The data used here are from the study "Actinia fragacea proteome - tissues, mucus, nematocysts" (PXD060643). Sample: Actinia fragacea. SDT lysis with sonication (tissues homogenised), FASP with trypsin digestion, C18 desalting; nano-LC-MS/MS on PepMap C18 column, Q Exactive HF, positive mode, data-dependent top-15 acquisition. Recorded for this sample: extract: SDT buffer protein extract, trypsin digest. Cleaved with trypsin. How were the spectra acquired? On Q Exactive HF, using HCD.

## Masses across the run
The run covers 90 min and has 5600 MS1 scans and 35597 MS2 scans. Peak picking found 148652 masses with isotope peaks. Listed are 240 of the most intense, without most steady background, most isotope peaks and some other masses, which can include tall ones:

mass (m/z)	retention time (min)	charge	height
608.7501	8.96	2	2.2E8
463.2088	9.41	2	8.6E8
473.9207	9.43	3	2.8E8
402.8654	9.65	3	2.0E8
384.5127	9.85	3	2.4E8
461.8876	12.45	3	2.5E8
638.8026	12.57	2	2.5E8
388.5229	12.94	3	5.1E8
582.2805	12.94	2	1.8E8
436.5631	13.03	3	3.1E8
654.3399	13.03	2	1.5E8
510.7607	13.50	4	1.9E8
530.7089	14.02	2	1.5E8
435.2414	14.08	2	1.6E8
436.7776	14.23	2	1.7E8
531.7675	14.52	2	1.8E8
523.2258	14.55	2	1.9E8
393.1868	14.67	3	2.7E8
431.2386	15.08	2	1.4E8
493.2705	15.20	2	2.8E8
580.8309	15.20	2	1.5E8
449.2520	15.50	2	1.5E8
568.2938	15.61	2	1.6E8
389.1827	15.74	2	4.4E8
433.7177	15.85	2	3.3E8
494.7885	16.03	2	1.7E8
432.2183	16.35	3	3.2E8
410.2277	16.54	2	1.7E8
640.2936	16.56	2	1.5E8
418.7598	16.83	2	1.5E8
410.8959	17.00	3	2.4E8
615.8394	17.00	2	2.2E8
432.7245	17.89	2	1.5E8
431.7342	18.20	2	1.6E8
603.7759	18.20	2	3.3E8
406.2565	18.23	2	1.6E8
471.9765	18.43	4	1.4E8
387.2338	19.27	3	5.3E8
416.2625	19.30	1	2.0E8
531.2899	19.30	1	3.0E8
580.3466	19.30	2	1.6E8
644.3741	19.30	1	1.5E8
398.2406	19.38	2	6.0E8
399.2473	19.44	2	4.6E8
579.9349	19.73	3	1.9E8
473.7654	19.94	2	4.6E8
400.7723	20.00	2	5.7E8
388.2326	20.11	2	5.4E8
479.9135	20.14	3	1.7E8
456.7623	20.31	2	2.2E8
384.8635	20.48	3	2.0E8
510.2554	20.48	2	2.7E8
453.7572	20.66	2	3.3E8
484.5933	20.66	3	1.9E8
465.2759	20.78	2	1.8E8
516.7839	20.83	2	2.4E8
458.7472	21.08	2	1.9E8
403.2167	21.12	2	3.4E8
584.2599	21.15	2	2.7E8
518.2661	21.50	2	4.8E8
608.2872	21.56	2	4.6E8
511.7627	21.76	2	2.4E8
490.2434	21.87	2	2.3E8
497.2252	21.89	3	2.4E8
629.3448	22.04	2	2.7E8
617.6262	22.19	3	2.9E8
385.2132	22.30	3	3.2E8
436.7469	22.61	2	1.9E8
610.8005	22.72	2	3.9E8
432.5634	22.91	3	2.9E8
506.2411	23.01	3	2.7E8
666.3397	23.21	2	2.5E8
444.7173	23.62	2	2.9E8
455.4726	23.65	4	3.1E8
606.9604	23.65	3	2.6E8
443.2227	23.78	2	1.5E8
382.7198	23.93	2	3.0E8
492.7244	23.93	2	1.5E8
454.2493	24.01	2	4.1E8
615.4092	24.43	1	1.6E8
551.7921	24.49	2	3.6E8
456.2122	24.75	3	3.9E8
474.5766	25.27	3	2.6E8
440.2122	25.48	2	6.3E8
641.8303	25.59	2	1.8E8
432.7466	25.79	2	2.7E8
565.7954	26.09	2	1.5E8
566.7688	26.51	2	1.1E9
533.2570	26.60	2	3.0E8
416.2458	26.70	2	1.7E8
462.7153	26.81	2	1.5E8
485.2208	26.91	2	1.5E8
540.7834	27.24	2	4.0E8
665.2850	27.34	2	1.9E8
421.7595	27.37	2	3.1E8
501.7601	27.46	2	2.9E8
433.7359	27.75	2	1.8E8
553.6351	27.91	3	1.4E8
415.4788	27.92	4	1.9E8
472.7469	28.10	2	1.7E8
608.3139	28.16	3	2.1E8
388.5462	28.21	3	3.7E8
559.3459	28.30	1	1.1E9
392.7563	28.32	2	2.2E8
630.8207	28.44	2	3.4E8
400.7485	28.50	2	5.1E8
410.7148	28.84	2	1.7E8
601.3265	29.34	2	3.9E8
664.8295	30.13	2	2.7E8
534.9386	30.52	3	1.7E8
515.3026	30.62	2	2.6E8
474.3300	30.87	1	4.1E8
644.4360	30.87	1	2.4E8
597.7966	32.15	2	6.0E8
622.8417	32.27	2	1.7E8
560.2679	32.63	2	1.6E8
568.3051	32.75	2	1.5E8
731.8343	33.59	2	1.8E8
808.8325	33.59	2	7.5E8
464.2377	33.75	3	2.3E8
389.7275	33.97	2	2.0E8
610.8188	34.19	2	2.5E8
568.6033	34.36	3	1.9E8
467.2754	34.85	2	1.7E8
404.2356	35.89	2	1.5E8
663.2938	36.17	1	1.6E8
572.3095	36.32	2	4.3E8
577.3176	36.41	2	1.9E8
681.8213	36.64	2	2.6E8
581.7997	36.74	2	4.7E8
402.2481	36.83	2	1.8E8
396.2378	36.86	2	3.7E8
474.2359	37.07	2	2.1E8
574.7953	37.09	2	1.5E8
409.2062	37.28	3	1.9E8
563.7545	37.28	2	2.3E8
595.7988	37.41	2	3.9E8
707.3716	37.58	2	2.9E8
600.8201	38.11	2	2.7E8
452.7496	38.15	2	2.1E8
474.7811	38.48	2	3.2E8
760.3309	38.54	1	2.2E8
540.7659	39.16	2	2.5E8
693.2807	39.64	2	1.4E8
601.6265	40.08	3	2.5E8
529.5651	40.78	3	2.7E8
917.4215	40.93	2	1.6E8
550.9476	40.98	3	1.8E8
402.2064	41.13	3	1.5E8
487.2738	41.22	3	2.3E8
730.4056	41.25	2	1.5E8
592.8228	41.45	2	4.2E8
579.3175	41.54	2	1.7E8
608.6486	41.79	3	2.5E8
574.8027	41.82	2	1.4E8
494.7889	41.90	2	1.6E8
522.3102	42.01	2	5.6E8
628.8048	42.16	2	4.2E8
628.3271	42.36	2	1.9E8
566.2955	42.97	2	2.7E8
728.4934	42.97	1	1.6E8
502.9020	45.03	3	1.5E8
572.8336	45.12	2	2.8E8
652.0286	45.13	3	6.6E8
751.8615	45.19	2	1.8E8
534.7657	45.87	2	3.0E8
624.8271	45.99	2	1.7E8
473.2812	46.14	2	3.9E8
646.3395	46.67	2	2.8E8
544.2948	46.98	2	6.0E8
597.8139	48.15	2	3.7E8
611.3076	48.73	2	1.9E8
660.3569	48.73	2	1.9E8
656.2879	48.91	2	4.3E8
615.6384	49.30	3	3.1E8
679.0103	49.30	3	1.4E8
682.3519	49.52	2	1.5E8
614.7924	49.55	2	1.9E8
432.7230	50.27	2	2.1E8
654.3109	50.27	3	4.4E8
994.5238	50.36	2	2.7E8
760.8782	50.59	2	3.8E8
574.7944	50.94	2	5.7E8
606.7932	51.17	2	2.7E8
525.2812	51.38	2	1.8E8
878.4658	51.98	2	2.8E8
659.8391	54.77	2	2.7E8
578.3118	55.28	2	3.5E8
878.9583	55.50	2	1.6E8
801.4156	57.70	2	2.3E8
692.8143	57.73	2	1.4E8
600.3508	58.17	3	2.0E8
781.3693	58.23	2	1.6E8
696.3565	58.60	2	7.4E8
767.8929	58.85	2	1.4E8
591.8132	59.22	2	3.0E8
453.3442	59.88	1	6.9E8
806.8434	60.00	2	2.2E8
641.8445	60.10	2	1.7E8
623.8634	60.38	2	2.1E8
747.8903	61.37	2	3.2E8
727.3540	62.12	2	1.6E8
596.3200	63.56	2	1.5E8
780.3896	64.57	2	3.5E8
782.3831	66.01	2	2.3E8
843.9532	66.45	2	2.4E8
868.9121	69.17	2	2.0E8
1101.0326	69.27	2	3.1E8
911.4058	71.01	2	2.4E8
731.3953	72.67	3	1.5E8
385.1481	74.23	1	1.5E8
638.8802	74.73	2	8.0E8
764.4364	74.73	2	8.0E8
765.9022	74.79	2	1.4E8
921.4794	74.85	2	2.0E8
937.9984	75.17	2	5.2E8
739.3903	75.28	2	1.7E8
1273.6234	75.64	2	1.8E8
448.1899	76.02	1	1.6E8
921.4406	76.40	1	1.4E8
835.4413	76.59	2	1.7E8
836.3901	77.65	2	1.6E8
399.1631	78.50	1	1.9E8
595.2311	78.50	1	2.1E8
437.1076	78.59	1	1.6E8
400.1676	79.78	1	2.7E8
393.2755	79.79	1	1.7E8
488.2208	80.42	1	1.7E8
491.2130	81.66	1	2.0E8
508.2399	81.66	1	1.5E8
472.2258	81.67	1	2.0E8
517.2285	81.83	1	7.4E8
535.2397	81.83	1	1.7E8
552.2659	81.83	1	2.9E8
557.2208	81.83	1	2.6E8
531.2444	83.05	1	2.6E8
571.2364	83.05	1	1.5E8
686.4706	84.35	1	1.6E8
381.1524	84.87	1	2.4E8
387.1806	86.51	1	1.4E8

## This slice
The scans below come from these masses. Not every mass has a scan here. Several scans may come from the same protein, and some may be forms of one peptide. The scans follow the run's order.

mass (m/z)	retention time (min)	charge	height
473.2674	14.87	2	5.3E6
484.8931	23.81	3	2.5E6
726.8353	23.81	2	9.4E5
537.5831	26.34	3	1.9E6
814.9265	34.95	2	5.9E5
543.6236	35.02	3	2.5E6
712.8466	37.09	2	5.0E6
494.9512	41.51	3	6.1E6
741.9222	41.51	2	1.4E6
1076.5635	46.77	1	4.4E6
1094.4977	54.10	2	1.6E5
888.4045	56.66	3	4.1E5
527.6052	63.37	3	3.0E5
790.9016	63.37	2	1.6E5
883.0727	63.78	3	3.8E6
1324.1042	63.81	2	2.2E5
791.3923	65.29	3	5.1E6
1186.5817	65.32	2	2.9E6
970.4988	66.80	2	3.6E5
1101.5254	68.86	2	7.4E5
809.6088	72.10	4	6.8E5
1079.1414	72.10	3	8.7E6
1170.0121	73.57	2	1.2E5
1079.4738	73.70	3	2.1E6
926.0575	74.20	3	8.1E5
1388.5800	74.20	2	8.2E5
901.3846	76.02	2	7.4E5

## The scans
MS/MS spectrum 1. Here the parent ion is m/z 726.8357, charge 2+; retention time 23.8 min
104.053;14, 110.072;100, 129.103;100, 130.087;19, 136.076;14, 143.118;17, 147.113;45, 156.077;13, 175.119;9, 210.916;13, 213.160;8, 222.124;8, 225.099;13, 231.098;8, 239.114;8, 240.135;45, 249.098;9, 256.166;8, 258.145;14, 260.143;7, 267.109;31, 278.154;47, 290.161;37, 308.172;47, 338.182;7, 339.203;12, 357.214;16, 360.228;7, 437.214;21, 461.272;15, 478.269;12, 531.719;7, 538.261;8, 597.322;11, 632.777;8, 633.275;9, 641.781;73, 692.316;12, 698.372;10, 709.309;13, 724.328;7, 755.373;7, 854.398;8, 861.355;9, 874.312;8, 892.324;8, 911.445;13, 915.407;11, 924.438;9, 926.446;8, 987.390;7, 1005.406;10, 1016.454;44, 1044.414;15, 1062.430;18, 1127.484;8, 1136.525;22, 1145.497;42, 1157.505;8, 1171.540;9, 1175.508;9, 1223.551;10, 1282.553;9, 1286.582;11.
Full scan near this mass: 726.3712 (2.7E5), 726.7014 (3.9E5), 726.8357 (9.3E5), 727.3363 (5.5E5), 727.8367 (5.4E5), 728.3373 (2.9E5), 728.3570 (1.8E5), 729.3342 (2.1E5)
Ion assignments: 104.053 imm(M), 110.072 imm(H), 129.103 y(1)-18, 130.087 y(1)-17, 136.076 imm(Y), 143.118 a(2), 147.113 y(1), 231.098 internal ET, 239.114 internal HE-28, 249.098 internal HE-18, 260.143 y(2)-18, 267.109 internal HE, 278.154 y(2), 290.161 b(3)-18, 308.172 b(3), 437.214 b(4), 478.269 y(4), 531.719 b(9)^2, 538.261 b(5), 632.777 y(10)-18^2, 633.275 y(10)-18^2+i, 641.781 y(10)^2, 755.373 y(6), 861.355 b(7), 915.407 y(7), 1016.454 y(8), 1044.414 b(9)-18, 1062.430 b(9), 1127.484 y(9)-18, 1145.497 y(9), 1157.505 b(10)-18, 1175.508 b(10), 1282.553 y(10)
Proposed peptide: GIHETC[+57.0215]YNSIMK (0.99)
From: Actin, cytoplasmic-like (LOC116301916, A0A6P8IJM9, Actinia tenebrosa)

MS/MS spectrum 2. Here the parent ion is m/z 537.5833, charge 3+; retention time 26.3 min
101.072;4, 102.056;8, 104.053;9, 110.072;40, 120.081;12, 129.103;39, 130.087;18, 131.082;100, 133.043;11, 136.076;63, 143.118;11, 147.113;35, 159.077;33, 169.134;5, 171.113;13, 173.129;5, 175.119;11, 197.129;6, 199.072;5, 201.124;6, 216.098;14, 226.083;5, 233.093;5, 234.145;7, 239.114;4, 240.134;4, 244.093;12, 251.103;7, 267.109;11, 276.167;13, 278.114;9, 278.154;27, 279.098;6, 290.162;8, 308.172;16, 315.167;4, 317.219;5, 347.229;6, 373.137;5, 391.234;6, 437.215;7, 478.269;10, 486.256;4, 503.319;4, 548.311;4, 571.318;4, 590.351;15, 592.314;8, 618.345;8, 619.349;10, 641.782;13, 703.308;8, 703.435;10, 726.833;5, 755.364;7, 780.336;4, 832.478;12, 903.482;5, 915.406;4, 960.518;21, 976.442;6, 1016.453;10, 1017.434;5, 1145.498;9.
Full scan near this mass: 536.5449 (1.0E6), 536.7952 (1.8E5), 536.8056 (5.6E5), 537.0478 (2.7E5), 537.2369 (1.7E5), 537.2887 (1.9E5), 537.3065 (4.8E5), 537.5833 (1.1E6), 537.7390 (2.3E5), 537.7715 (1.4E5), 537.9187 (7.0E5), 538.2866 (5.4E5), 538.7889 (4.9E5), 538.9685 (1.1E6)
Compared with scan 1, the neutral mass is about 158.07 Da heavier. Shared peaks include scan 1's y(1), y(2), y(4), y(7), y(8), y(9) and y(10)^2.
Ion assignments: 102.056 imm(E), 104.053 imm(M), 110.072 imm(H), 129.103 y(1)-18, 130.087 y(1)-17, 131.082 a(2), 133.043 imm(C(cam)), 136.076 imm(Y), 143.118 internal GI-28, 147.113 y(1), 159.077 b(2), 171.113 internal GI, 173.129 internal SI-28, 201.124 internal SI, 216.098 b(3), 239.114 internal HE-28, 267.109 internal HE, 278.114 internal YN, 278.154 y(2), 308.172 internal GIH, 315.167 internal NSI, 391.234 y(3), 437.215 internal GIHE, 478.269 y(4), 592.314 y(5), 641.782 y(10)^2, 726.833 y(12)^2, 915.406 y(7), 1016.453 y(8), 1145.498 y(9)
Proposed peptide: SAGIHETC[+57.0215]YNSIMK (0.99)
From: Actin, cytoplasmic-like (LOC116301916, A0A6P8IJM9, Actinia tenebrosa)

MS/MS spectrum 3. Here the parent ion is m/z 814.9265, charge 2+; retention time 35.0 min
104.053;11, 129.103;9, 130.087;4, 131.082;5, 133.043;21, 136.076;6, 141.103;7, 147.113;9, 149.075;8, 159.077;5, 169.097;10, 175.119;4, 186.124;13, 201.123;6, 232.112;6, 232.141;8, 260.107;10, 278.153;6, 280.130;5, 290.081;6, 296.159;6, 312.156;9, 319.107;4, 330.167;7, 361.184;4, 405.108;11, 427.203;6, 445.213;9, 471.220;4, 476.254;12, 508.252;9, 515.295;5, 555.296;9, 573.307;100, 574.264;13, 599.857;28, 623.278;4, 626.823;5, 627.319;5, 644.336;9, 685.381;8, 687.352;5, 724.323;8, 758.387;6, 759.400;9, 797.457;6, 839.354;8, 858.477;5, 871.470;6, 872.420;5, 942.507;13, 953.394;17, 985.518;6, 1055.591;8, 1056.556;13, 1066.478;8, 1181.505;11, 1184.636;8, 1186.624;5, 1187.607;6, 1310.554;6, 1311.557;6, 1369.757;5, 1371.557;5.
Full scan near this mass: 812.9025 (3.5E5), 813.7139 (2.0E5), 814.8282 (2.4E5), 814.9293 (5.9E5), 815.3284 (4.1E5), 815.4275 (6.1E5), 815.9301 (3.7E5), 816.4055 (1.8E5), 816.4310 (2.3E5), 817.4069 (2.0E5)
Ion assignments: 104.053 imm(M), 129.103 y(1)-18, 130.087 y(1)-17, 141.103 internal AP-28, 147.113 y(1), 169.097 internal AP, 232.112 a(2), 260.107 b(2), 278.153 y(2), 296.159 internal PPT, 427.203 internal PPTM, 476.254 y(4), 555.296 y(5)-18, 573.307 y(5), 574.264 b(4), 627.319 y(6)-17, 644.336 y(6), 685.381 y(12)^2, 687.352 b(5), 758.387 b(6), 871.470 y(8), 872.420 b(7), 942.507 y(9), 985.518 b(8), 1055.591 y(10), 1056.556 b(9), 1184.636 y(11), 1369.757 y(12)
Proposed peptide: MQK[+57.0215]EIANLAPPTMK (0.90)
From: Actin, cytoplasmic-like (LOC116301916, A0A6P8IJM9, Actinia tenebrosa)

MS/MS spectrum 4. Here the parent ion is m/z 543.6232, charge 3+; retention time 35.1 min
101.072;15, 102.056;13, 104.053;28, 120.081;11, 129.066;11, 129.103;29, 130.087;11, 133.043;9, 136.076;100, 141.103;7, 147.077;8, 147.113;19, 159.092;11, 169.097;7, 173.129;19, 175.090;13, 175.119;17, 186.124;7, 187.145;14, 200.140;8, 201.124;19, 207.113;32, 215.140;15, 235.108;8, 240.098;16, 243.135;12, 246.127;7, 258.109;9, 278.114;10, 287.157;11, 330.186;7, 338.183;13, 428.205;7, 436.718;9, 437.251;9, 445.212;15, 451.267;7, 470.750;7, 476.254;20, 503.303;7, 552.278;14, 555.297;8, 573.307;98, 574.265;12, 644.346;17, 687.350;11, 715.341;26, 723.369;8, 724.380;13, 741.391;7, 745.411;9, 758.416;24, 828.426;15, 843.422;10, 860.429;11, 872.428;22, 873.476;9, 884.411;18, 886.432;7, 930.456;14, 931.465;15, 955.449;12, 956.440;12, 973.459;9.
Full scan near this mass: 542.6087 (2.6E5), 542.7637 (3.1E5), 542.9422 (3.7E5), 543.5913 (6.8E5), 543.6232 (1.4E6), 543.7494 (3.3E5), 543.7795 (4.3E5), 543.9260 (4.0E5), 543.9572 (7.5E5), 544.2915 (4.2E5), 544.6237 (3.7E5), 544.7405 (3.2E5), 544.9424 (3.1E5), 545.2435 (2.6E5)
Same neutral mass as scan 3, at another charge and at about the same time. Shared peaks include that scan's b(4), b(5), b(7), y(1), y(4), y(5) and y(6).
Ion assignments: 101.072 imm(Q), 102.056 imm(E), 104.053 imm(M), 129.103 y(1)-18, 130.087 y(1)-17, 147.113 y(1), 287.157 y(5)^2, 436.718 b(7)^2, 476.254 y(4), 555.297 y(5)-18, 573.307 y(5), 574.265 b(4), 644.346 y(6), 687.350 b(5), 872.428 b(7)
Proposed peptide: MQK[+57.0215]EIANLAPPTMK (0.65)
From: Actin, cytoplasmic-like (LOC116301916, A0A6P8IJM9, Actinia tenebrosa), if the peptide is right

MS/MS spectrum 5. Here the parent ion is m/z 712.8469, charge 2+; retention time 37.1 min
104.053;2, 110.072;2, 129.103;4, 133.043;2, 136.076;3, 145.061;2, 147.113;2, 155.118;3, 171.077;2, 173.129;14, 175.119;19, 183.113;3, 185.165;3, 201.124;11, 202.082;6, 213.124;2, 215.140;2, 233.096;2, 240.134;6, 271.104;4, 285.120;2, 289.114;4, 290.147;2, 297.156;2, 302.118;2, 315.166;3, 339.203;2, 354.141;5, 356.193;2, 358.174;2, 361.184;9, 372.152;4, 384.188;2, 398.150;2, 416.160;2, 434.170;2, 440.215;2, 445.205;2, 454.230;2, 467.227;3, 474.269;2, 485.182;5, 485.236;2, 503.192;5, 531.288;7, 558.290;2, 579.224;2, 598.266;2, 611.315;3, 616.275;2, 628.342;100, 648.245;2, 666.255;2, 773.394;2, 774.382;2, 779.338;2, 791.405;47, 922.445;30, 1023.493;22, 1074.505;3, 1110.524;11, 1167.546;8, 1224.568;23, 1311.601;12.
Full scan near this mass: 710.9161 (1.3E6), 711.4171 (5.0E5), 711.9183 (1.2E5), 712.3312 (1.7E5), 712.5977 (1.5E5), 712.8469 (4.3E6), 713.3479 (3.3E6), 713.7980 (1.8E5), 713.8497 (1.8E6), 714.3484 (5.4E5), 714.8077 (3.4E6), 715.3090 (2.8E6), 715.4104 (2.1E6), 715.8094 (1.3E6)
Ion assignments: 104.053 imm(M), 136.076 imm(Y), 145.061 internal SG, 173.129 a(2), 175.119 y(1), 183.113 b(2)-18, 201.124 b(2), 202.082 internal SGG, 233.096 internal TM, 240.134 b(3)-18, 289.114 internal SGGS, 290.147 y(2), 297.156 b(4)-18, 315.166 b(4), 339.203 internal PGIA, 361.184 y(3), 384.188 b(5)-18, 454.230 internal PGIAD, 474.269 y(4), 485.236 b(6)-18, 531.288 y(5), 611.315 y(6)-17, 616.275 b(7)-18, 628.342 y(6), 773.394 y(7)-18, 774.382 y(7)-17, 779.338 b(8)-18, 791.405 y(7), 922.445 y(8), 1023.493 y(9), 1110.524 y(10), 1167.546 y(11), 1224.568 y(12), 1311.601 y(13)
Proposed peptide: LSGGSTMYPGIADR (0.99)
From: Actin, cytoplasmic-like (LOC116301916, A0A6P8IJM9, Actinia tenebrosa)

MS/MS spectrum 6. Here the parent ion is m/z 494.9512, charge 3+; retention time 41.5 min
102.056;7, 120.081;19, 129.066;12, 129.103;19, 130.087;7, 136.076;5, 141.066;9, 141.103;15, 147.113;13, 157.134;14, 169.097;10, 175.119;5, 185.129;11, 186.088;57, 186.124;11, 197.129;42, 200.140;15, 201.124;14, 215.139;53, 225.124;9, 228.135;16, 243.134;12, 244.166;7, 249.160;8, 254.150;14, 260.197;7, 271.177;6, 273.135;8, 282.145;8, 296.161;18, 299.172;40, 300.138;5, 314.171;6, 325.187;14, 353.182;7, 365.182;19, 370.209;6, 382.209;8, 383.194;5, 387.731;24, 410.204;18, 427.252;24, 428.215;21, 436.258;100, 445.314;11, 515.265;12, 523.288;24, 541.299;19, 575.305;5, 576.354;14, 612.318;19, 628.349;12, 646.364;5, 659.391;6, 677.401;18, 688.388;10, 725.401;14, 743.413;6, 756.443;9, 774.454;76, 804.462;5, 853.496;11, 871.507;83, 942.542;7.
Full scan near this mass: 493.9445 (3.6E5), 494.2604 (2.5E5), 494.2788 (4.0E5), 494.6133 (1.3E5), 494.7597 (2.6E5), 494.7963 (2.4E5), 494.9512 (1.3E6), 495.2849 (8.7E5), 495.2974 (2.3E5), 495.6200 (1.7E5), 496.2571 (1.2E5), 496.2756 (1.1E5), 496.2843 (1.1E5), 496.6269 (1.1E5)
Ion assignments: 102.056 a(1), 129.103 y(1)-18, 130.087 y(1)-17, 141.103 internal AP-28, 147.113 y(1), 157.134 internal IA-28, 169.097 internal AP, 185.129 internal IA, 186.088 internal AN, 200.140 internal NL-28, 215.139 a(2), 225.124 b(2)-18, 228.135 internal NL, 243.134 b(2), 260.197 y(2), 296.161 b(3)-18, 299.172 internal IAN, 314.171 b(3), 370.209 internal ANLA, 387.731 y(6)^2, 410.204 b(4)-18, 427.252 y(7)-18^2, 428.215 b(4), 436.258 y(7)^2, 445.314 y(3), 515.265 internal PTMK[+57.0215], 523.288 b(5)-18, 541.299 b(5), 576.354 y(4), 612.318 internal PPTMK[+57.0215], 628.349 internal PTMK[+57.0215]I, 659.391 y(5)-18, 677.401 y(5), 725.401 internal PPTMK[+57.0215]I, 756.443 y(6)-18, 774.454 y(6), 853.496 y(7)-18, 871.507 y(7), 942.542 y(8)
Proposed peptide: EIANLAPPTMK[+57.0215]IK (0.90)
From: Actin, cytoplasmic-like (LOC116301916, A0A6P8IJM9, Actinia tenebrosa)

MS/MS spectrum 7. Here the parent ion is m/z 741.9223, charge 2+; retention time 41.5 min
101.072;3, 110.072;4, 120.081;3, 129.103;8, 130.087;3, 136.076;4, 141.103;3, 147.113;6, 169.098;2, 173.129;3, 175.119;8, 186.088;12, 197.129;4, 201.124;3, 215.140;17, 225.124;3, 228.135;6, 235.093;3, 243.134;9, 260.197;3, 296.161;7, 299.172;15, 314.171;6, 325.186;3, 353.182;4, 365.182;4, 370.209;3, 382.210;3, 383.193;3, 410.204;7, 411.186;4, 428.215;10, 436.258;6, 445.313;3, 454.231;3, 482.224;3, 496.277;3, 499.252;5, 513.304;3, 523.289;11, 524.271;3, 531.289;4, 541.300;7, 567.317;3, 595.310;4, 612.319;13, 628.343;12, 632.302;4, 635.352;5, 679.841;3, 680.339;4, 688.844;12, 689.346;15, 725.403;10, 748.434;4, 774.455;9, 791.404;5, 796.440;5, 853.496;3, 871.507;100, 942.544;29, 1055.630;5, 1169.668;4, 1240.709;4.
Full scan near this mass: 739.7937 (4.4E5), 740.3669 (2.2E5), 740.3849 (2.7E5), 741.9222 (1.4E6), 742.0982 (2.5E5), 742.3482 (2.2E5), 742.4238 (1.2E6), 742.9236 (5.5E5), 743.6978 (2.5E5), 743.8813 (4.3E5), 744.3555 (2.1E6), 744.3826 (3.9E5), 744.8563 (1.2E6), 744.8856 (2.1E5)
Same neutral mass as scan 6, in a different charge state and at about the same time. Shared peaks include that scan's b(5), y(1), y(2), y(3), y(6), y(7), y(7)^2 and y(8).
Ion assignments: 129.103 y(1)-18, 130.087 y(1)-17, 141.103 internal AP-28, 147.113 y(1), 169.098 internal AP, 186.088 internal AN, 215.140 a(2), 225.124 b(2)-18, 228.135 internal NL, 243.134 b(2), 260.197 y(2), 296.161 b(3)-18, 299.172 internal IAN, 314.171 b(3), 370.209 internal ANLA, 410.204 b(4)-18, 411.186 b(4)-17, 428.215 b(4), 436.258 y(7)^2, 445.313 y(3), 513.304 a(5), 523.289 b(5)-18, 524.271 b(5)-17, 541.300 b(5), 595.310 b(6)-17, 612.319 internal PPTMK[+57.0215], 725.403 internal PPTMK[+57.0215]I, 774.455 y(6), 853.496 y(7)-18, 871.507 y(7), 942.544 y(8), 1055.630 y(9), 1169.668 y(10), 1240.709 y(11)
Proposed peptide: EIANLAPPTMK[+57.0215]IK (0.75)
From: Actin, cytoplasmic-like (LOC116301916, A0A6P8IJM9, Actinia tenebrosa), if the peptide is right

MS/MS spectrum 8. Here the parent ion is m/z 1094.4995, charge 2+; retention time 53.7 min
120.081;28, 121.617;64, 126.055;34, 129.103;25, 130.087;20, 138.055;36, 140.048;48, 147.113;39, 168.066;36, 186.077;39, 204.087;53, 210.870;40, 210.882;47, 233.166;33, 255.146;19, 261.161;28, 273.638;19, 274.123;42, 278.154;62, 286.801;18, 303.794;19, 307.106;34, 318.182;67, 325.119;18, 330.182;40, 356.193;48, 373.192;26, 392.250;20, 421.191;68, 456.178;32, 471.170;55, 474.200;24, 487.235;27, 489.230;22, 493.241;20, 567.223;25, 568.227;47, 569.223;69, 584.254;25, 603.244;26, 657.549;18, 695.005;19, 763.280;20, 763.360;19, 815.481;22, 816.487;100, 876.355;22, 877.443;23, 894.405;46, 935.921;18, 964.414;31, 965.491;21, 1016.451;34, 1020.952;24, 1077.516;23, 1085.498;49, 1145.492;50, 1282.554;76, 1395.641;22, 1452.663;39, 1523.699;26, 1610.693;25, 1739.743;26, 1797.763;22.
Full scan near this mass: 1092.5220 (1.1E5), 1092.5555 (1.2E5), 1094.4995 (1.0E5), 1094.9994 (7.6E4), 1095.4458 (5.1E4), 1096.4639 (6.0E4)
Against scan 2, this peptide measures about 577.26 Da heavier. The peaks in common include scan 2's y(1), y(2), y(8) and y(9).
Ion assignments: 120.081 imm(F), 129.103 y(1)-18, 130.087 y(1)-17, 147.113 y(1), 233.166 a(2), 261.161 b(2), 278.154 y(2), 318.182 b(3), 935.921 y(16)^2, 964.414 y(17)^2, 1016.451 y(8), 1020.952 y(18)^2, 1085.498 precursor-18^2, 1145.492 y(9), 1282.554 y(10), 1395.641 y(11), 1452.663 y(12), 1523.699 y(13), 1797.763 b(16)
Proposed peptide: FLGMESAGIHETC[+57.0215]YNSIMK (0.99)
From: Actin, cytoplasmic-like (LOC116301916, A0A6P8IJM9, Actinia tenebrosa)

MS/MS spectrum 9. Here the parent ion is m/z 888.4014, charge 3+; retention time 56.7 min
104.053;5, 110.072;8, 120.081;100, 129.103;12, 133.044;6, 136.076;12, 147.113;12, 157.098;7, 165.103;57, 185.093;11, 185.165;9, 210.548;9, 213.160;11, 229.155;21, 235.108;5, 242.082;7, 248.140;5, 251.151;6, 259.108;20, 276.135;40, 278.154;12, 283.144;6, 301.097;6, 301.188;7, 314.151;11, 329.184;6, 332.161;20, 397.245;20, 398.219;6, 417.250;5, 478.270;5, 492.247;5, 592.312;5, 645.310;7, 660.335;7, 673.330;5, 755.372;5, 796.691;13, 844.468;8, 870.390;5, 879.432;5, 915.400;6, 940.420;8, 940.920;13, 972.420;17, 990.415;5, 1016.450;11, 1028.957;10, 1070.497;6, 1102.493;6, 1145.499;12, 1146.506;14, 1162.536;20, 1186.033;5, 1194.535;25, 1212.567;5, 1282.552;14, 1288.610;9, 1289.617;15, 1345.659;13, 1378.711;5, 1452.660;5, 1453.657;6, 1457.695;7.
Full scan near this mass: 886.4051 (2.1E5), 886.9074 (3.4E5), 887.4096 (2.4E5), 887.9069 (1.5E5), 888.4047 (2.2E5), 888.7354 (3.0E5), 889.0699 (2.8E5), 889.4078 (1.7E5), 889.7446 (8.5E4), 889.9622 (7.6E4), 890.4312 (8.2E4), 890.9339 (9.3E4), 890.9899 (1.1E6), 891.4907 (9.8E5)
Compared with scan 8, the neutral mass is about 475.20 Da heavier. Shared peaks include that scan's y(1), y(2), y(8), y(9), y(10) and y(12).
Ion assignments: 104.053 imm(M), 110.072 imm(H), 120.081 imm(F), 129.103 y(1)-18, 133.044 imm(C(cam)), 136.076 imm(Y), 147.113 y(1), 157.098 internal PS-28, 185.093 internal PS, 235.108 internal SF, 248.140 a(2), 251.151 internal IH, 259.108 b(2)-17, 276.135 b(2), 278.154 y(2), 314.151 internal PSF-18, 329.184 internal SAGI, 332.161 internal PSF, 478.270 y(4), 592.312 y(5), 755.372 y(6), 796.691 y(21)^3, 870.390 y(15)^2, 915.400 y(7), 940.420 y(17)-64^2, 940.920 y(17)-64^2+i, 972.420 y(17)^2, 1016.450 y(8), 1028.957 y(18)^2, 1070.497 y(19)-64^2, 1102.493 y(19)^2, 1145.499 y(9), 1146.506 y(9)+i, 1162.536 y(21)-64^2, 1186.033 y(21)-17^2, 1194.535 y(21)^2, 1282.552 y(10), 1452.660 y(12), 1453.657 y(12)+i
Proposed peptide: FQPSFLGM[+15.9949]ESAGIHETC[+57.0215]YNSIMK (0.99)
From: Actin, cytoplasmic-like (LOC116301916, A0A6P8IJM9, Actinia tenebrosa)

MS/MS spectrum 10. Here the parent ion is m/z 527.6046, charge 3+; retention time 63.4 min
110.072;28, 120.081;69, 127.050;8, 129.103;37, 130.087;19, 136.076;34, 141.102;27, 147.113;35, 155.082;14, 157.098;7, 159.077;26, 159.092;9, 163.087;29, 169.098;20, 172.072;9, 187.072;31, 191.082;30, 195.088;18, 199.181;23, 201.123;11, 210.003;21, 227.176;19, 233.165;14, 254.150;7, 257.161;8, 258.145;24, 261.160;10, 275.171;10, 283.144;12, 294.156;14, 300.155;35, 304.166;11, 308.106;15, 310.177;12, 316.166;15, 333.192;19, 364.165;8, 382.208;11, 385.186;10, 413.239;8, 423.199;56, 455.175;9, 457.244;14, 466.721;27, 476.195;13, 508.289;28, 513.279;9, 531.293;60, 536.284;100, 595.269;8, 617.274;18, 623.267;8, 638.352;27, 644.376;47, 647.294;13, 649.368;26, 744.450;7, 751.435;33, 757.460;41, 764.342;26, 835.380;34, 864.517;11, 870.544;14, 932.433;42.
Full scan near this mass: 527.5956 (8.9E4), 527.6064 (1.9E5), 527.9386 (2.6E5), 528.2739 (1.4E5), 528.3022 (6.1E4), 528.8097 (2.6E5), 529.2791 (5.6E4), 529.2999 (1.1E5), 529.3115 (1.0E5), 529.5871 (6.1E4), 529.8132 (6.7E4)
Ion assignments: 110.072 imm(H), 120.081 imm(F), 129.103 y(1)-18, 130.087 y(1)-17, 136.076 imm(Y), 147.113 y(1), 195.088 b(2), 294.156 b(3), 310.177 y(2), 316.166 internal PAF, 423.199 b(4), 455.175 internal FC[+57.0215]F, 457.244 y(3), 466.721 y(7)^2, 476.195 internal PAFC[+57.0215], 508.289 a(5), 536.284 b(5), 617.274 y(4), 623.267 internal PAFC[+57.0215]F, 649.368 b(6), 764.342 y(5), 835.380 y(6), 932.433 y(7)
Proposed peptide: HGVELLPAFC[+57.0215]FYK (0.99)
From: Thioredoxin-like (LOC116301307, A0A6P8II32, Actinia tenebrosa)

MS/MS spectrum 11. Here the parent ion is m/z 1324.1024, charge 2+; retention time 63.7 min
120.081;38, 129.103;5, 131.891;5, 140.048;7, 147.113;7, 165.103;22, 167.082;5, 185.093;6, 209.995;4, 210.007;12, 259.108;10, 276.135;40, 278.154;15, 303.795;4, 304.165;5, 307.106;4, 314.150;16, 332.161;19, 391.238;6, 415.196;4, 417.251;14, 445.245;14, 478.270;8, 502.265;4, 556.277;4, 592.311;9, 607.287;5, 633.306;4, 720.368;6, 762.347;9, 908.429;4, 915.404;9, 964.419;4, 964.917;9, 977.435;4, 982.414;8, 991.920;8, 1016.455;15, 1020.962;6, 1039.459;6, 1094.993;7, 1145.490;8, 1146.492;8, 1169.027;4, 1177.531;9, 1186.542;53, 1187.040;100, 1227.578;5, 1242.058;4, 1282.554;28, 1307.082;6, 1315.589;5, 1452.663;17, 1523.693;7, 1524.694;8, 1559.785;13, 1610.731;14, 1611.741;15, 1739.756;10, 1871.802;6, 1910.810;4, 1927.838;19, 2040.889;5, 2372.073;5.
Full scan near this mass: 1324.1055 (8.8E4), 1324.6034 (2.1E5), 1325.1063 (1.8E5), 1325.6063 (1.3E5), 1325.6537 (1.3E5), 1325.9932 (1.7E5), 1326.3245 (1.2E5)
Relative to scan 9, the neutral mass is about 15.99 Da lighter. Shared peaks include that scan's y(2), y(4), y(5), y(7), y(8), y(9), y(10) and y(12). Moved by the same mass, divided by the ion's charge: that scan's y(17)^2 to 964.419, y(18)^2 to 1020.962, y(21)^2 to 1186.542.
Ion assignments: 120.081 imm(F), 129.103 y(1)-18, 147.113 y(1), 167.082 internal PS-18, 185.093 internal PS, 259.108 b(2)-17, 276.135 b(2), 278.154 y(2), 314.150 internal PSF-18, 332.161 internal PSF, 391.238 y(3), 445.245 internal PSFL, 478.270 y(4), 502.265 internal PSFLG, 592.311 y(5), 607.287 b(5), 633.306 internal PSFLGM, 720.368 b(6), 762.347 y(13)^2, 908.429 b(8), 915.404 y(7), 964.419 y(17)^2, 964.917 y(17)^2+i, 1016.455 y(8), 1020.962 y(18)^2, 1145.490 y(9), 1146.492 y(9)+i, 1177.531 b(11)-18, 1186.542 y(21)^2, 1187.040 y(21)^2+i, 1242.058 b(22)-18^2, 1282.554 y(10), 1315.589 precursor-17^2, 1452.663 y(12), 1523.693 y(13), 1524.694 y(13)+i, 1610.731 y(14), 1611.741 y(14)+i, 1739.756 y(15), 1910.810 y(17)-17, 1927.838 y(17), 2372.073 y(21)
Proposed peptide: FQPSFLGMESAGIHETC[+57.0215]YNSIMK (0.99)
From: Actin, cytoplasmic-like (LOC116301916, A0A6P8IJM9, Actinia tenebrosa)

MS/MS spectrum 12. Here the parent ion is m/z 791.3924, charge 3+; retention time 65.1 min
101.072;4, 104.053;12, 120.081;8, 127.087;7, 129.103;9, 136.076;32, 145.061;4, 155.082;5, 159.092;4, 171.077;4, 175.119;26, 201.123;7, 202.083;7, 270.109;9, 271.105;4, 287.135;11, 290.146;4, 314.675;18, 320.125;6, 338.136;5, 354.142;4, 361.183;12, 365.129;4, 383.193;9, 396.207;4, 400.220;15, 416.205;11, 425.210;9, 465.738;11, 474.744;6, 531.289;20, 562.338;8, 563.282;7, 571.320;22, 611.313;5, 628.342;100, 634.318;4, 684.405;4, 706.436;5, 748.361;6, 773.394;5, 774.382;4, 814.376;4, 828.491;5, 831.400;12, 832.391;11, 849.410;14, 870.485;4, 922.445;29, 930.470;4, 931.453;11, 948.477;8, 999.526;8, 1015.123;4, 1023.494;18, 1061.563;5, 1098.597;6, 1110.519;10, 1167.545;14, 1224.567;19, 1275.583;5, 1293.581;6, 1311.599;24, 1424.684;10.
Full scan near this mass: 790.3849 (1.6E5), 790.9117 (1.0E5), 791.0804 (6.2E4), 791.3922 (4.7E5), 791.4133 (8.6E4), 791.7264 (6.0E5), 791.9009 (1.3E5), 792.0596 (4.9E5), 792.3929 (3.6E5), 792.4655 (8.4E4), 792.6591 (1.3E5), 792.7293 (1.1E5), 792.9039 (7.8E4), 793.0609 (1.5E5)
Against scan 5, this peptide measures about 947.48 Da heavier. The peaks in common include that scan's y(5), y(6), y(8), y(9), y(10), y(11), y(12) and y(13).
Ion assignments: 104.053 imm(M), 127.087 internal PG-28, 136.076 imm(Y), 145.061 internal SG, 155.082 internal PG, 175.119 y(1), 201.123 internal TV, 202.083 internal SGG, 270.109 b(2)-17, 287.135 b(2), 290.146 y(2), 314.675 y(6)^2, 361.183 y(3), 383.193 b(3)-17, 396.207 y(7)^2, 400.220 b(3), 416.205 b(7)-18^2, 425.210 b(7)^2, 465.738 b(8)-18^2, 474.744 b(8)^2, 531.289 y(5), 563.282 b(4), 611.313 y(6)-17, 628.342 y(6), 634.318 b(5), 748.361 b(6), 773.394 y(7)-18, 774.382 y(7)-17, 831.400 b(7)-18, 832.391 b(7)-17, 849.410 b(7), 922.445 y(8), 930.470 b(8)-18, 931.453 b(8)-17, 948.477 b(8), 1023.494 y(9), 1061.563 b(9), 1110.519 y(10), 1167.545 y(11), 1224.567 y(12), 1293.581 y(13)-18, 1311.599 y(13), 1424.684 y(14)
Proposed peptide: [+43.0058]-KDLYANTVLSGGSTMYPGIADR (0.90)
From: Actin, cytoplasmic-like (LOC116301916, A0A6P8IJM9, Actinia tenebrosa)

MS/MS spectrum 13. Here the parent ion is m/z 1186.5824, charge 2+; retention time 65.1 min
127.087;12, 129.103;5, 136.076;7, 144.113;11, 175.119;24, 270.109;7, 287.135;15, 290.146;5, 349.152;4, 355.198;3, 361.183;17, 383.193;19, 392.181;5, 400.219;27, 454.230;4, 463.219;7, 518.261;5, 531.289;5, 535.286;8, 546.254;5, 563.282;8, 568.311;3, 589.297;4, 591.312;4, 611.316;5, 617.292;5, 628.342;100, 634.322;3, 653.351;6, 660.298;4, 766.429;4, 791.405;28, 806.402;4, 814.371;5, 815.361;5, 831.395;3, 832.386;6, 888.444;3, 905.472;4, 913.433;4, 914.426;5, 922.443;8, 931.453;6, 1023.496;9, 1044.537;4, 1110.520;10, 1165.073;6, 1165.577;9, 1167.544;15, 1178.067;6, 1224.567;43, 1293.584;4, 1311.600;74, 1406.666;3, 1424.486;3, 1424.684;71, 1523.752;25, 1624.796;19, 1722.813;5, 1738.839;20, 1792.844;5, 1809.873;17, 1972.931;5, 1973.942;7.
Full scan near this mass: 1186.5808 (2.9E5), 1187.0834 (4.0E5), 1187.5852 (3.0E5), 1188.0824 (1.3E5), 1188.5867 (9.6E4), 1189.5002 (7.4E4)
Same neutral mass as scan 12, in a different charge state and at about the same time. Shared peaks include scan 12's y(6), y(8), y(9), y(10), y(11), y(12), y(13) and y(14).
Ion assignments: 136.076 imm(Y), 144.113 a(1), 175.119 y(1), 270.109 b(2)-17, 287.135 b(2), 290.146 y(2), 349.152 internal YAN, 361.183 y(3), 383.193 b(3)-17, 392.181 internal DLY, 400.219 b(3), 454.230 internal PGIAD, 463.219 internal DLYA, 531.289 y(5), 535.286 a(4), 546.254 b(4)-17, 563.282 b(4), 611.316 y(6)-17, 617.292 b(5)-17, 628.342 y(6), 634.322 b(5), 791.405 y(7), 831.395 b(7)-18, 832.386 b(7)-17, 922.443 y(8), 931.453 b(8)-17, 1023.496 y(9), 1044.537 b(9)-17, 1110.520 y(10), 1167.544 y(11), 1178.067 precursor-17^2, 1224.567 y(12), 1293.584 y(13)-18, 1311.600 y(13), 1406.666 y(14)-18, 1424.684 y(14), 1523.752 y(15), 1624.796 y(16), 1738.839 y(17), 1792.844 y(18)-17, 1809.873 y(18), 1972.931 y(19), 1973.942 y(19)+i
Proposed peptide: [+43.0058]-KDLYANTVLSGGSTMYPGIADR (0.90)
From: Actin, cytoplasmic-like (LOC116301916, A0A6P8IJM9, Actinia tenebrosa)

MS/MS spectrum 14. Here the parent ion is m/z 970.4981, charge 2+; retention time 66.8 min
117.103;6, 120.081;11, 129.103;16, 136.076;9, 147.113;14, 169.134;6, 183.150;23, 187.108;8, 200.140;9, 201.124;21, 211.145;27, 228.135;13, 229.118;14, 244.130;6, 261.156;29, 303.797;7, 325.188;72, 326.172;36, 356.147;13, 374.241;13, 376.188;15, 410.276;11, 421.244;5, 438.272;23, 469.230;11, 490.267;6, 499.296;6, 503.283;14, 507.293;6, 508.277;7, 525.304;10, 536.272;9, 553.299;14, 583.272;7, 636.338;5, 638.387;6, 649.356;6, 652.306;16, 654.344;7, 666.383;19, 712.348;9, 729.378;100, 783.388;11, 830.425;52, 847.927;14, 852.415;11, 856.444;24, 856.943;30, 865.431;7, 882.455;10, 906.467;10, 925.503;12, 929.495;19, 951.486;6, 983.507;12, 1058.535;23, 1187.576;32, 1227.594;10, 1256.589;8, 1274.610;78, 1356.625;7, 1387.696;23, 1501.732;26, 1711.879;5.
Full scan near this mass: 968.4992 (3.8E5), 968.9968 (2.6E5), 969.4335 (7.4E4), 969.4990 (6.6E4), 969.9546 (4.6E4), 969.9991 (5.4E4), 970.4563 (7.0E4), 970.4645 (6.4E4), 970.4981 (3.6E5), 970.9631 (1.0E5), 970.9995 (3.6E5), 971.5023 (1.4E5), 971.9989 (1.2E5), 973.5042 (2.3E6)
Ion assignments: 129.103 y(1)-18, 147.113 y(1), 183.150 internal LP-28, 200.140 internal LN-28, 201.124 a(2), 211.145 internal LP, 228.135 internal LN, 229.118 b(2), 244.130 y(2)-17, 261.156 y(2), 325.188 internal PLN, 326.172 b(3), 356.147 internal PEE, 374.241 y(3), 421.244 b(4)-18, 438.272 internal LPLN, 469.230 internal PEEI, 503.283 y(4), 525.304 a(5), 536.272 b(5)-17, 553.299 b(5), 583.272 internal PEEIN, 638.387 a(6), 649.356 b(6)-17, 654.344 internal PLNLSE, 666.383 b(6), 712.348 y(6)-17, 729.378 y(6), 830.425 y(7), 847.927 y(15)-17^2, 856.444 y(15)^2, 856.943 y(15)^2+i, 865.431 b(8)-17, 882.455 b(8), 929.495 y(8), 1058.535 y(9), 1187.576 y(10), 1274.610 y(11), 1387.696 y(12), 1501.732 y(13), 1711.879 y(15)
Proposed peptide: DLPLNLSEEVTPEEINK (0.99)
From: MICOS complex subunit MIC19-like (LOC116301445, A0A6P8IIK0, Actinia tenebrosa)

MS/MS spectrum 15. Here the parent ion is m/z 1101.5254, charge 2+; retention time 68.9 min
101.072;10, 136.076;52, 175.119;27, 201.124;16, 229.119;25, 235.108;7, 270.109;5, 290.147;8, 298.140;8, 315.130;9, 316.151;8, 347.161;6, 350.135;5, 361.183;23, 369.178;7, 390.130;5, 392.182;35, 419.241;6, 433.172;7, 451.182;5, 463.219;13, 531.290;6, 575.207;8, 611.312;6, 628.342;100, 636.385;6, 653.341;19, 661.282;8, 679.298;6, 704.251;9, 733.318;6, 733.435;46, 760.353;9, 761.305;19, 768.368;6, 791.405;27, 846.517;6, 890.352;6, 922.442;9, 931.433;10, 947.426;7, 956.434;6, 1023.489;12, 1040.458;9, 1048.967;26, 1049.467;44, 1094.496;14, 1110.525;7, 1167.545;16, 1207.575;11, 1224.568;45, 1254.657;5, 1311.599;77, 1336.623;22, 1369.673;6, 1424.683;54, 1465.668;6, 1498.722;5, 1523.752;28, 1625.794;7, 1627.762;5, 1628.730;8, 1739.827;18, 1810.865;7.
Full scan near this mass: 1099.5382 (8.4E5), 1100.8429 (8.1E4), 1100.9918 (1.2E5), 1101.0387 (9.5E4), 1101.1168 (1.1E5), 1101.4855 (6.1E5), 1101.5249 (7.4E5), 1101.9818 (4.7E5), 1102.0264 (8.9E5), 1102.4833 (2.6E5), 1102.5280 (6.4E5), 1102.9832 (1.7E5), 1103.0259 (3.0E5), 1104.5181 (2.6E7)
Relative to scan 5, this peptide measures about 777.36 Da heavier. Recurring here: scan 5's y(6), y(7), y(8), y(9), y(10), y(11), y(12) and y(13).
Ion assignments: 136.076 imm(Y), 175.119 y(1), 201.124 a(2), 229.119 b(2), 235.108 internal YA, 290.147 y(2), 298.140 internal N[+0.9840]TV-18, 316.151 internal N[+0.9840]TV, 350.135 internal YAN[+0.9840], 361.183 y(3), 392.182 b(3), 451.182 internal YAN[+0.9840]T, 463.219 b(4), 531.290 y(5), 611.312 y(6)-17, 628.342 y(6), 661.282 b(6)-18, 679.298 b(6), 760.353 b(7)-18, 791.405 y(7), 922.442 y(8), 1023.489 y(9), 1110.525 y(10), 1167.545 y(11), 1224.568 y(12), 1311.599 y(13), 1424.683 y(14), 1523.752 y(15), 1739.827 y(17), 1810.865 y(18)
Proposed peptide: DLYAN[+0.9840]TVLSGGSTMYPGIADR (0.90)
From: Actin, cytoplasmic-like (LOC116301916, A0A6P8IJM9, Actinia tenebrosa)

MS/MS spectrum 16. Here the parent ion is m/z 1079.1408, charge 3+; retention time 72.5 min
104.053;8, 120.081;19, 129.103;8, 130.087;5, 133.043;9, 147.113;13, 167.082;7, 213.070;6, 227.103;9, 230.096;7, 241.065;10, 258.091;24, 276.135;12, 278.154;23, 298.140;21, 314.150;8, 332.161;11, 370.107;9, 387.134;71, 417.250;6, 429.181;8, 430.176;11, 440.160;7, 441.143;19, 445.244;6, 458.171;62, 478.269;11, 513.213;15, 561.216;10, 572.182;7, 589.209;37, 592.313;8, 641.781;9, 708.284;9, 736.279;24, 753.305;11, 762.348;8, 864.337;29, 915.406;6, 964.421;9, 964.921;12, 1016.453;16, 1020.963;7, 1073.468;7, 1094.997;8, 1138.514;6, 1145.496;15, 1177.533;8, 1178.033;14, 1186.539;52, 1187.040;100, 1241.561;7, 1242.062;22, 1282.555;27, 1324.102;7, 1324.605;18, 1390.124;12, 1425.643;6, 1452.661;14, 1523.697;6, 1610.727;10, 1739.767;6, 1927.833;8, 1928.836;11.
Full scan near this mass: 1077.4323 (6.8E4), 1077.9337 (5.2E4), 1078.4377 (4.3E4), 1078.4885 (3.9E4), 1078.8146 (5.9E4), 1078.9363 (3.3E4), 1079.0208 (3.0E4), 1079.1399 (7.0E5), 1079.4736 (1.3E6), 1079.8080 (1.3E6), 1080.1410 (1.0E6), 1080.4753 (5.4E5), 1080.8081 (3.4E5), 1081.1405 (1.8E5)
Relative to scan 11, the neutral mass is about 588.21 Da heavier. Shared peaks include that scan's y(13), y(13)^2, y(14), y(15), y(17), y(17)^2, y(18)^2 and y(21)^2. Moved by the same mass: that scan's b(2) to 864.337 (b(7) here).
Ion assignments: 104.053 imm(M), 120.081 imm(F), 129.103 y(1)-18, 130.087 y(1)-17, 133.043 a(1), 147.113 y(1), 227.103 internal PE, 230.096 a(2), 258.091 b(2), 276.135 internal FQ, 278.154 y(2), 298.140 internal PEA, 314.150 internal PSF-18, 332.161 internal PSF, 387.134 b(3), 429.181 internal PEAM, 430.176 a(4), 440.160 b(4)-18, 445.244 internal PSFL, 458.171 b(4), 478.269 y(4), 561.216 a(5), 589.209 b(5), 592.313 y(5), 641.781 y(10)^2, 708.284 a(6), 736.279 b(6), 762.348 y(13)^2, 864.337 b(7), 915.406 y(7), 964.421 y(17)^2, 964.921 y(17)^2+i, 1016.453 y(8), 1020.963 y(18)^2, 1073.468 precursor-17^3, 1145.496 y(9), 1177.533 y(21)-18^2, 1178.033 y(21)-17^2, 1186.539 y(21)^2, 1187.040 y(21)^2+i, 1241.561 y(22)-18^2, 1242.062 y(22)-17^2, 1282.555 y(10), 1324.102 y(23)^2, 1324.605 y(23)^2+i, 1452.661 y(12), 1523.697 y(13), 1610.727 y(14), 1739.767 y(15), 1927.833 y(17), 1928.836 y(17)+i
Proposed peptide: C[+57.0215]PEAMFQPSFLGMESAGIHETC[+57.0215]YNSIMK (0.99)
From: Actin, cytoplasmic-like (LOC116301916, A0A6P8IJM9, Actinia tenebrosa)

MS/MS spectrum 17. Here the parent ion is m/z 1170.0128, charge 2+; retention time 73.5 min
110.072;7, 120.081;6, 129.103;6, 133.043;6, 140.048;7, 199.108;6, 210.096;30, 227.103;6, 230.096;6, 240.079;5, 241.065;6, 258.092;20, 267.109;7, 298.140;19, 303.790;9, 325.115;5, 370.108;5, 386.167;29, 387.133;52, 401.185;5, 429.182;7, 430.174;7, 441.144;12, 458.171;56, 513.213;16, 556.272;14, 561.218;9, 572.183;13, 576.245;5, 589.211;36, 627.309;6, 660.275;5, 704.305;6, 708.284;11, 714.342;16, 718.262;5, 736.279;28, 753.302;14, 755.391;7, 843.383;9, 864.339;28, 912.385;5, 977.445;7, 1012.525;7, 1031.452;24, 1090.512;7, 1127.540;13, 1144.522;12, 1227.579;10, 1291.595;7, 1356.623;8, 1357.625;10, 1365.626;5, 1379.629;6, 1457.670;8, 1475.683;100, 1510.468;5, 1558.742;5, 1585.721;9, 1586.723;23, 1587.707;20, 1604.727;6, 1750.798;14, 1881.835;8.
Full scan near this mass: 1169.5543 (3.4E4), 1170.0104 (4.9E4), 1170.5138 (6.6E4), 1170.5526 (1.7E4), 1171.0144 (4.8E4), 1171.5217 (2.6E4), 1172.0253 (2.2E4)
Against scan 16, the neutral mass is about 896.39 Da lighter. The peaks in common include scan 16's b(2), b(3), b(4), b(5), b(6) and b(7). Shifted by that mass: scan 16's y(10) to 386.167 (y(3) here), y(12) to 556.272 (y(5) here), y(13) to 627.309 (y(6) here), y(14) to 714.342 (y(7) here), y(15) to 843.383 (y(8) here).
Ion assignments: 110.072 imm(H), 120.081 imm(F), 133.043 a(1), 199.108 internal PE-28, 227.103 internal PE, 230.096 a(2), 240.079 b(2)-18, 258.092 b(2), 267.109 internal HE, 298.140 internal PEA, 386.167 y(3), 387.133 b(3), 429.182 internal PEAM, 430.174 a(4), 458.171 b(4), 556.272 y(5), 561.218 a(5), 576.245 internal PEAMF, 589.211 b(5), 627.309 y(6), 704.305 internal PEAMFQ, 708.284 a(6), 714.342 y(7), 718.262 b(6)-18, 736.279 b(6), 843.383 y(8), 864.339 b(7), 1031.452 y(10), 1144.522 y(11), 1291.595 y(12), 1457.670 y(14)-18, 1475.683 y(14), 1585.721 y(15)-18, 1586.723 y(15)-17, 1750.798 y(16), 1881.835 y(17)
Proposed peptide: C[+57.0215]PEAMFQPSFLGMESAGIHET (0.99)
From: Actin, cytoplasmic-like (LOC116301916, A0A6P8IJM9, Actinia tenebrosa)

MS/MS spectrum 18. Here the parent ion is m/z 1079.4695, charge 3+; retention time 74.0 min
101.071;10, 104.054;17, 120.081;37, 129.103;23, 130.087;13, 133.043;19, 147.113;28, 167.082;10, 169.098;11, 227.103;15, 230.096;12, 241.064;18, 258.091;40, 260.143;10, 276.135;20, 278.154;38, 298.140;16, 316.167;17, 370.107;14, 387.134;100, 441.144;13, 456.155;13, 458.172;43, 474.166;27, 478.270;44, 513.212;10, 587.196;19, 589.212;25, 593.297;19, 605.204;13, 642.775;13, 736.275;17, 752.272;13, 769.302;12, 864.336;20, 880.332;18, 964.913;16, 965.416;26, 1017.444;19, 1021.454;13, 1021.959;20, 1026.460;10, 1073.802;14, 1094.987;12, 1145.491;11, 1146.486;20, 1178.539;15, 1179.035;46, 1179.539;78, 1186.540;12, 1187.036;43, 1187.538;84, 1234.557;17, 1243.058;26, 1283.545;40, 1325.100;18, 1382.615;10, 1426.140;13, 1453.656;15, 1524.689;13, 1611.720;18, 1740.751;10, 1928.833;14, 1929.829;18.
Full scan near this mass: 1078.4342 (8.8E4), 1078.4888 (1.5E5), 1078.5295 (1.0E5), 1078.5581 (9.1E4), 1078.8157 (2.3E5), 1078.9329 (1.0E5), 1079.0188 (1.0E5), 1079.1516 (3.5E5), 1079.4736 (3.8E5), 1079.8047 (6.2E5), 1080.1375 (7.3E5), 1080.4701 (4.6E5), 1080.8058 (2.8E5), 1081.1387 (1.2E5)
Against scan 16, the neutral mass is about 0.99 Da heavier. Recurring here: that scan's b(3), b(4), b(5), b(6), b(7), y(1), y(2) and y(4). Moved by the same mass: that scan's y(5) to 593.297, y(8) to 1017.444, y(9) to 1146.486, y(10) to 1283.545, y(12) to 1453.656.
Ion assignments: 101.071 imm(Q), 104.054 imm(M), 120.081 imm(F), 129.103 y(1)-18, 130.087 y(1)-17, 133.043 a(1), 147.113 y(1), 227.103 internal PE, 230.096 a(2), 258.091 b(2), 260.143 y(2)-18, 276.135 internal FQ, 278.154 y(2), 298.140 internal PEA, 387.134 b(3), 458.172 b(4), 478.270 y(4), 589.212 b(5), 593.297 y(5), 736.275 b(6), 864.336 b(7), 964.913 y(17)^2, 965.416 y(17)^2+i, 1017.444 y(8), 1021.454 y(18)^2, 1021.959 y(18)^2+i, 1073.802 precursor-17^3, 1094.987 y(19)^2, 1146.486 y(9), 1187.036 y(21)^2, 1187.538 y(21)^2+i, 1283.545 y(10), 1453.656 y(12), 1524.689 y(13), 1611.720 y(14), 1740.751 y(15), 1928.833 y(17), 1929.829 y(17)+i
Proposed peptide: C[+57.0215]PEAMFQPSFLGMESAGIHETC[+57.0215]YN[+0.9840]SIMK (0.99)
From: Actin, cytoplasmic-like (LOC116301916, A0A6P8IJM9, Actinia tenebrosa)

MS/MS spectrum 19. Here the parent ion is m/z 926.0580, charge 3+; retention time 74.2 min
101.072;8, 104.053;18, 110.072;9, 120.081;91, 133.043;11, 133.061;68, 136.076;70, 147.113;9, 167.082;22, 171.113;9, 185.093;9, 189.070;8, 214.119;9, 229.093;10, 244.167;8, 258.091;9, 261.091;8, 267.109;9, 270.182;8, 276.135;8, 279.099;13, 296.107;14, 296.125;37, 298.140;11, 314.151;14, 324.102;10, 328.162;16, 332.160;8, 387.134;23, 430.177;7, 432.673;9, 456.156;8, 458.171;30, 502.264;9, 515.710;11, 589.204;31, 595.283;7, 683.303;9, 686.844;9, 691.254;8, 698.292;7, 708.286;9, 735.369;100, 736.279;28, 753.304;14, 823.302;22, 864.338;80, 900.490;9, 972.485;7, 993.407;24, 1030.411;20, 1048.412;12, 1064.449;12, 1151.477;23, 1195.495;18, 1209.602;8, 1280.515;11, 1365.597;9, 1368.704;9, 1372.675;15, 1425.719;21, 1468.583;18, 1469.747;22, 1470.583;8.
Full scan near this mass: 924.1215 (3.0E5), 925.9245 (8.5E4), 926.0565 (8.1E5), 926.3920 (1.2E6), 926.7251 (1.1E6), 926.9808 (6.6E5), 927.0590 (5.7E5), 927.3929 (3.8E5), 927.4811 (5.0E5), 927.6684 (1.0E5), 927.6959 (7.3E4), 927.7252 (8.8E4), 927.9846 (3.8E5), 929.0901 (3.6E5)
Relative to scan 17, this peptide measures about 437.14 Da heavier. Shared peaks include that scan's b(2), b(3), b(4), b(5), b(6) and b(7). Shifted by that mass: that scan's y(3) to 823.302 (y(6) here), y(5) to 993.407 (y(8) here), y(6) to 1064.449 (y(9) here), y(7) to 1151.477 (y(10) here), y(8) to 1280.515 (y(11) here).
Ion assignments: 101.072 imm(Q), 104.053 imm(M), 110.072 imm(H), 120.081 imm(F), 133.043 a(1), 133.061 y(1), 136.076 imm(Y), 167.082 internal PS-18, 171.113 internal LG, 185.093 internal PS, 189.070 internal GM, 258.091 b(2), 261.091 internal ME, 267.109 internal HE, 276.135 internal FQ, 279.099 y(2)-17, 296.107 internal C[+57.0215]Y-28, 296.125 y(2), 298.140 internal PEA, 314.151 internal PSF-18, 324.102 internal C[+57.0215]Y, 332.160 internal PSF, 387.134 b(3), 430.177 a(4), 456.156 y(3), 458.171 b(4), 502.264 internal PSFLG, 589.204 b(5), 708.286 a(6), 736.279 b(6), 823.302 y(6), 864.338 b(7), 993.407 y(8), 1030.411 b(9)-18, 1048.412 b(9), 1064.449 y(9), 1151.477 y(10), 1195.495 b(10), 1280.515 y(11), 1365.597 b(12), 1468.583 y(13)
Proposed peptide: C[+57.0215]PEAMFQPSFLGMESAGIHETC[+57.0215]YN (0.99)
From: Actin, cytoplasmic-like (LOC116301916, A0A6P8IJM9, Actinia tenebrosa)

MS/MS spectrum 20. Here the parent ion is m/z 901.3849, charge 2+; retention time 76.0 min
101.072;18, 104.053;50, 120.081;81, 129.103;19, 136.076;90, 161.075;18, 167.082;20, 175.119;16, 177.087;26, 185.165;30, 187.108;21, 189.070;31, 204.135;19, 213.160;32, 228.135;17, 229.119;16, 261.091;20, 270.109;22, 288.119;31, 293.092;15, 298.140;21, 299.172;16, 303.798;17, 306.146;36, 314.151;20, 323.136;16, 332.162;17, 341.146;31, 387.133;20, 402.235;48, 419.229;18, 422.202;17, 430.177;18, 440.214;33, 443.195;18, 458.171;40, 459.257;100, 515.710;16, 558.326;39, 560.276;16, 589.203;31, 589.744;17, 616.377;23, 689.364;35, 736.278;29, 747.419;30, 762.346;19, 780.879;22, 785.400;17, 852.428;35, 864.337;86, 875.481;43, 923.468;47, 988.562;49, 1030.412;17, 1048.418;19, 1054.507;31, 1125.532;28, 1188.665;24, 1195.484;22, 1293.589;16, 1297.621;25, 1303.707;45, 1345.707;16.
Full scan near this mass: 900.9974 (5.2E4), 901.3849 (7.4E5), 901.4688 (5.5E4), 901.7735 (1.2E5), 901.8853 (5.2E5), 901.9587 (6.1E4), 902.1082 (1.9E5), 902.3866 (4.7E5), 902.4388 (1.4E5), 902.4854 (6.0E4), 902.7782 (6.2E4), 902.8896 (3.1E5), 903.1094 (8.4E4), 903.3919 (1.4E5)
Against scan 17, this peptide measures about 537.26 Da lighter. Shared peaks include that scan's b(3), b(4), b(5), b(6) and b(7). Moved by the same mass: that scan's y(7) to 177.087 (y(2) here).
Ion assignments: 101.072 imm(Q), 104.053 imm(M), 120.081 imm(F), 177.087 y(2), 288.119 y(3)-18, 298.140 internal PEA, 314.151 internal PSF-18, 332.162 internal PSF, 387.133 b(3), 430.177 a(4), 458.171 b(4), 589.203 b(5), 736.278 b(6), 864.337 b(7), 1030.412 b(9)-18, 1048.418 b(9), 1195.484 b(10)
Proposed peptide: C[+57.0215]PEAMFQPSFLGMESA (0.99)
From: Actin, cytoplasmic-like (LOC116301916, A0A6P8IJM9, Actinia tenebrosa)

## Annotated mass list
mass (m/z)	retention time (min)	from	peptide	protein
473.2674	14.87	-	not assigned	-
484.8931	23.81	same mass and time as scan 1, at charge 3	GIHETC[+57.0215]YNSIMK	Actin, cytoplasmic-like (A0A6P8IJM9)
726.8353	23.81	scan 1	GIHETC[+57.0215]YNSIMK	Actin, cytoplasmic-like (A0A6P8IJM9)
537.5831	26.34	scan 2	SAGIHETC[+57.0215]YNSIMK	Actin, cytoplasmic-like (A0A6P8IJM9)
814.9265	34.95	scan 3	MQK[+57.0215]EIANLAPPTMK	Actin, cytoplasmic-like (A0A6P8IJM9)
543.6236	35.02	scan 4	MQK[+57.0215]EIANLAPPTMK (uncertain)	Actin, cytoplasmic-like (A0A6P8IJM9), if the peptide is right
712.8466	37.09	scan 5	LSGGSTMYPGIADR	Actin, cytoplasmic-like (A0A6P8IJM9)
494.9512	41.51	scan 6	EIANLAPPTMK[+57.0215]IK	Actin, cytoplasmic-like (A0A6P8IJM9)
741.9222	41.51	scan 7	EIANLAPPTMK[+57.0215]IK (uncertain)	Actin, cytoplasmic-like (A0A6P8IJM9), if the peptide is right
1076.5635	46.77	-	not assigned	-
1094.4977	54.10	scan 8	FLGMESAGIHETC[+57.0215]YNSIMK	Actin, cytoplasmic-like (A0A6P8IJM9)
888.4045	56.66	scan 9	FQPSFLGM[+15.9949]ESAGIHETC[+57.0215]YNSIMK	Actin, cytoplasmic-like (A0A6P8IJM9)
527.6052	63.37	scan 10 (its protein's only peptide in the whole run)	HGVELLPAFC[+57.0215]FYK	Thioredoxin-like (A0A6P8II32) (rests on one peptide)
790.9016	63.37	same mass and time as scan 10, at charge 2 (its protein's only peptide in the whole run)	HGVELLPAFC[+57.0215]FYK	Thioredoxin-like (A0A6P8II32) (rests on one peptide)
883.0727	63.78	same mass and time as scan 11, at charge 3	FQPSFLGMESAGIHETC[+57.0215]YNSIMK	Actin, cytoplasmic-like (A0A6P8IJM9)
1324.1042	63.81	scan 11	FQPSFLGMESAGIHETC[+57.0215]YNSIMK	Actin, cytoplasmic-like (A0A6P8IJM9)
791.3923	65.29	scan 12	[+43.0058]-KDLYANTVLSGGSTMYPGIADR	Actin, cytoplasmic-like (A0A6P8IJM9)
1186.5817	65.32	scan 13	[+43.0058]-KDLYANTVLSGGSTMYPGIADR	Actin, cytoplasmic-like (A0A6P8IJM9)
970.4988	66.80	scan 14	DLPLNLSEEVTPEEINK	MICOS complex subunit MIC19-like (A0A6P8IIK0)
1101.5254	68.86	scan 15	DLYAN[+0.9840]TVLSGGSTMYPGIADR	Actin, cytoplasmic-like (A0A6P8IJM9)
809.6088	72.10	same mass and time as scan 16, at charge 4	C[+57.0215]PEAMFQPSFLGMESAGIHETC[+57.0215]YNSIMK	Actin, cytoplasmic-like (A0A6P8IJM9)
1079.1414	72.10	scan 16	C[+57.0215]PEAMFQPSFLGMESAGIHETC[+57.0215]YNSIMK	Actin, cytoplasmic-like (A0A6P8IJM9)
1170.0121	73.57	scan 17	C[+57.0215]PEAMFQPSFLGMESAGIHET	Actin, cytoplasmic-like (A0A6P8IJM9)
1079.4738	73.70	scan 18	C[+57.0215]PEAMFQPSFLGMESAGIHETC[+57.0215]YN[+0.9840]SIMK	Actin, cytoplasmic-like (A0A6P8IJM9)
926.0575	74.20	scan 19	C[+57.0215]PEAMFQPSFLGMESAGIHETC[+57.0215]YN	Actin, cytoplasmic-like (A0A6P8IJM9)
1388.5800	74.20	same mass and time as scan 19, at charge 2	C[+57.0215]PEAMFQPSFLGMESAGIHETC[+57.0215]YN	Actin, cytoplasmic-like (A0A6P8IJM9)
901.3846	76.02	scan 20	C[+57.0215]PEAMFQPSFLGMESA	Actin, cytoplasmic-like (A0A6P8IJM9)

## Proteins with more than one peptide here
- Scans 1, 2, 3, 5, 6, 8, 9, 11, 12, 13, 15, 16, 17, 18, 19 and 20: 13 peptides of Actin, cytoplasmic-like (LOC116301916, A0A6P8IJM9, Actinia tenebrosa). These scans cover residues 258-285 and 292-329 of its 376 residues. Scans 4 and 7 may belong here too.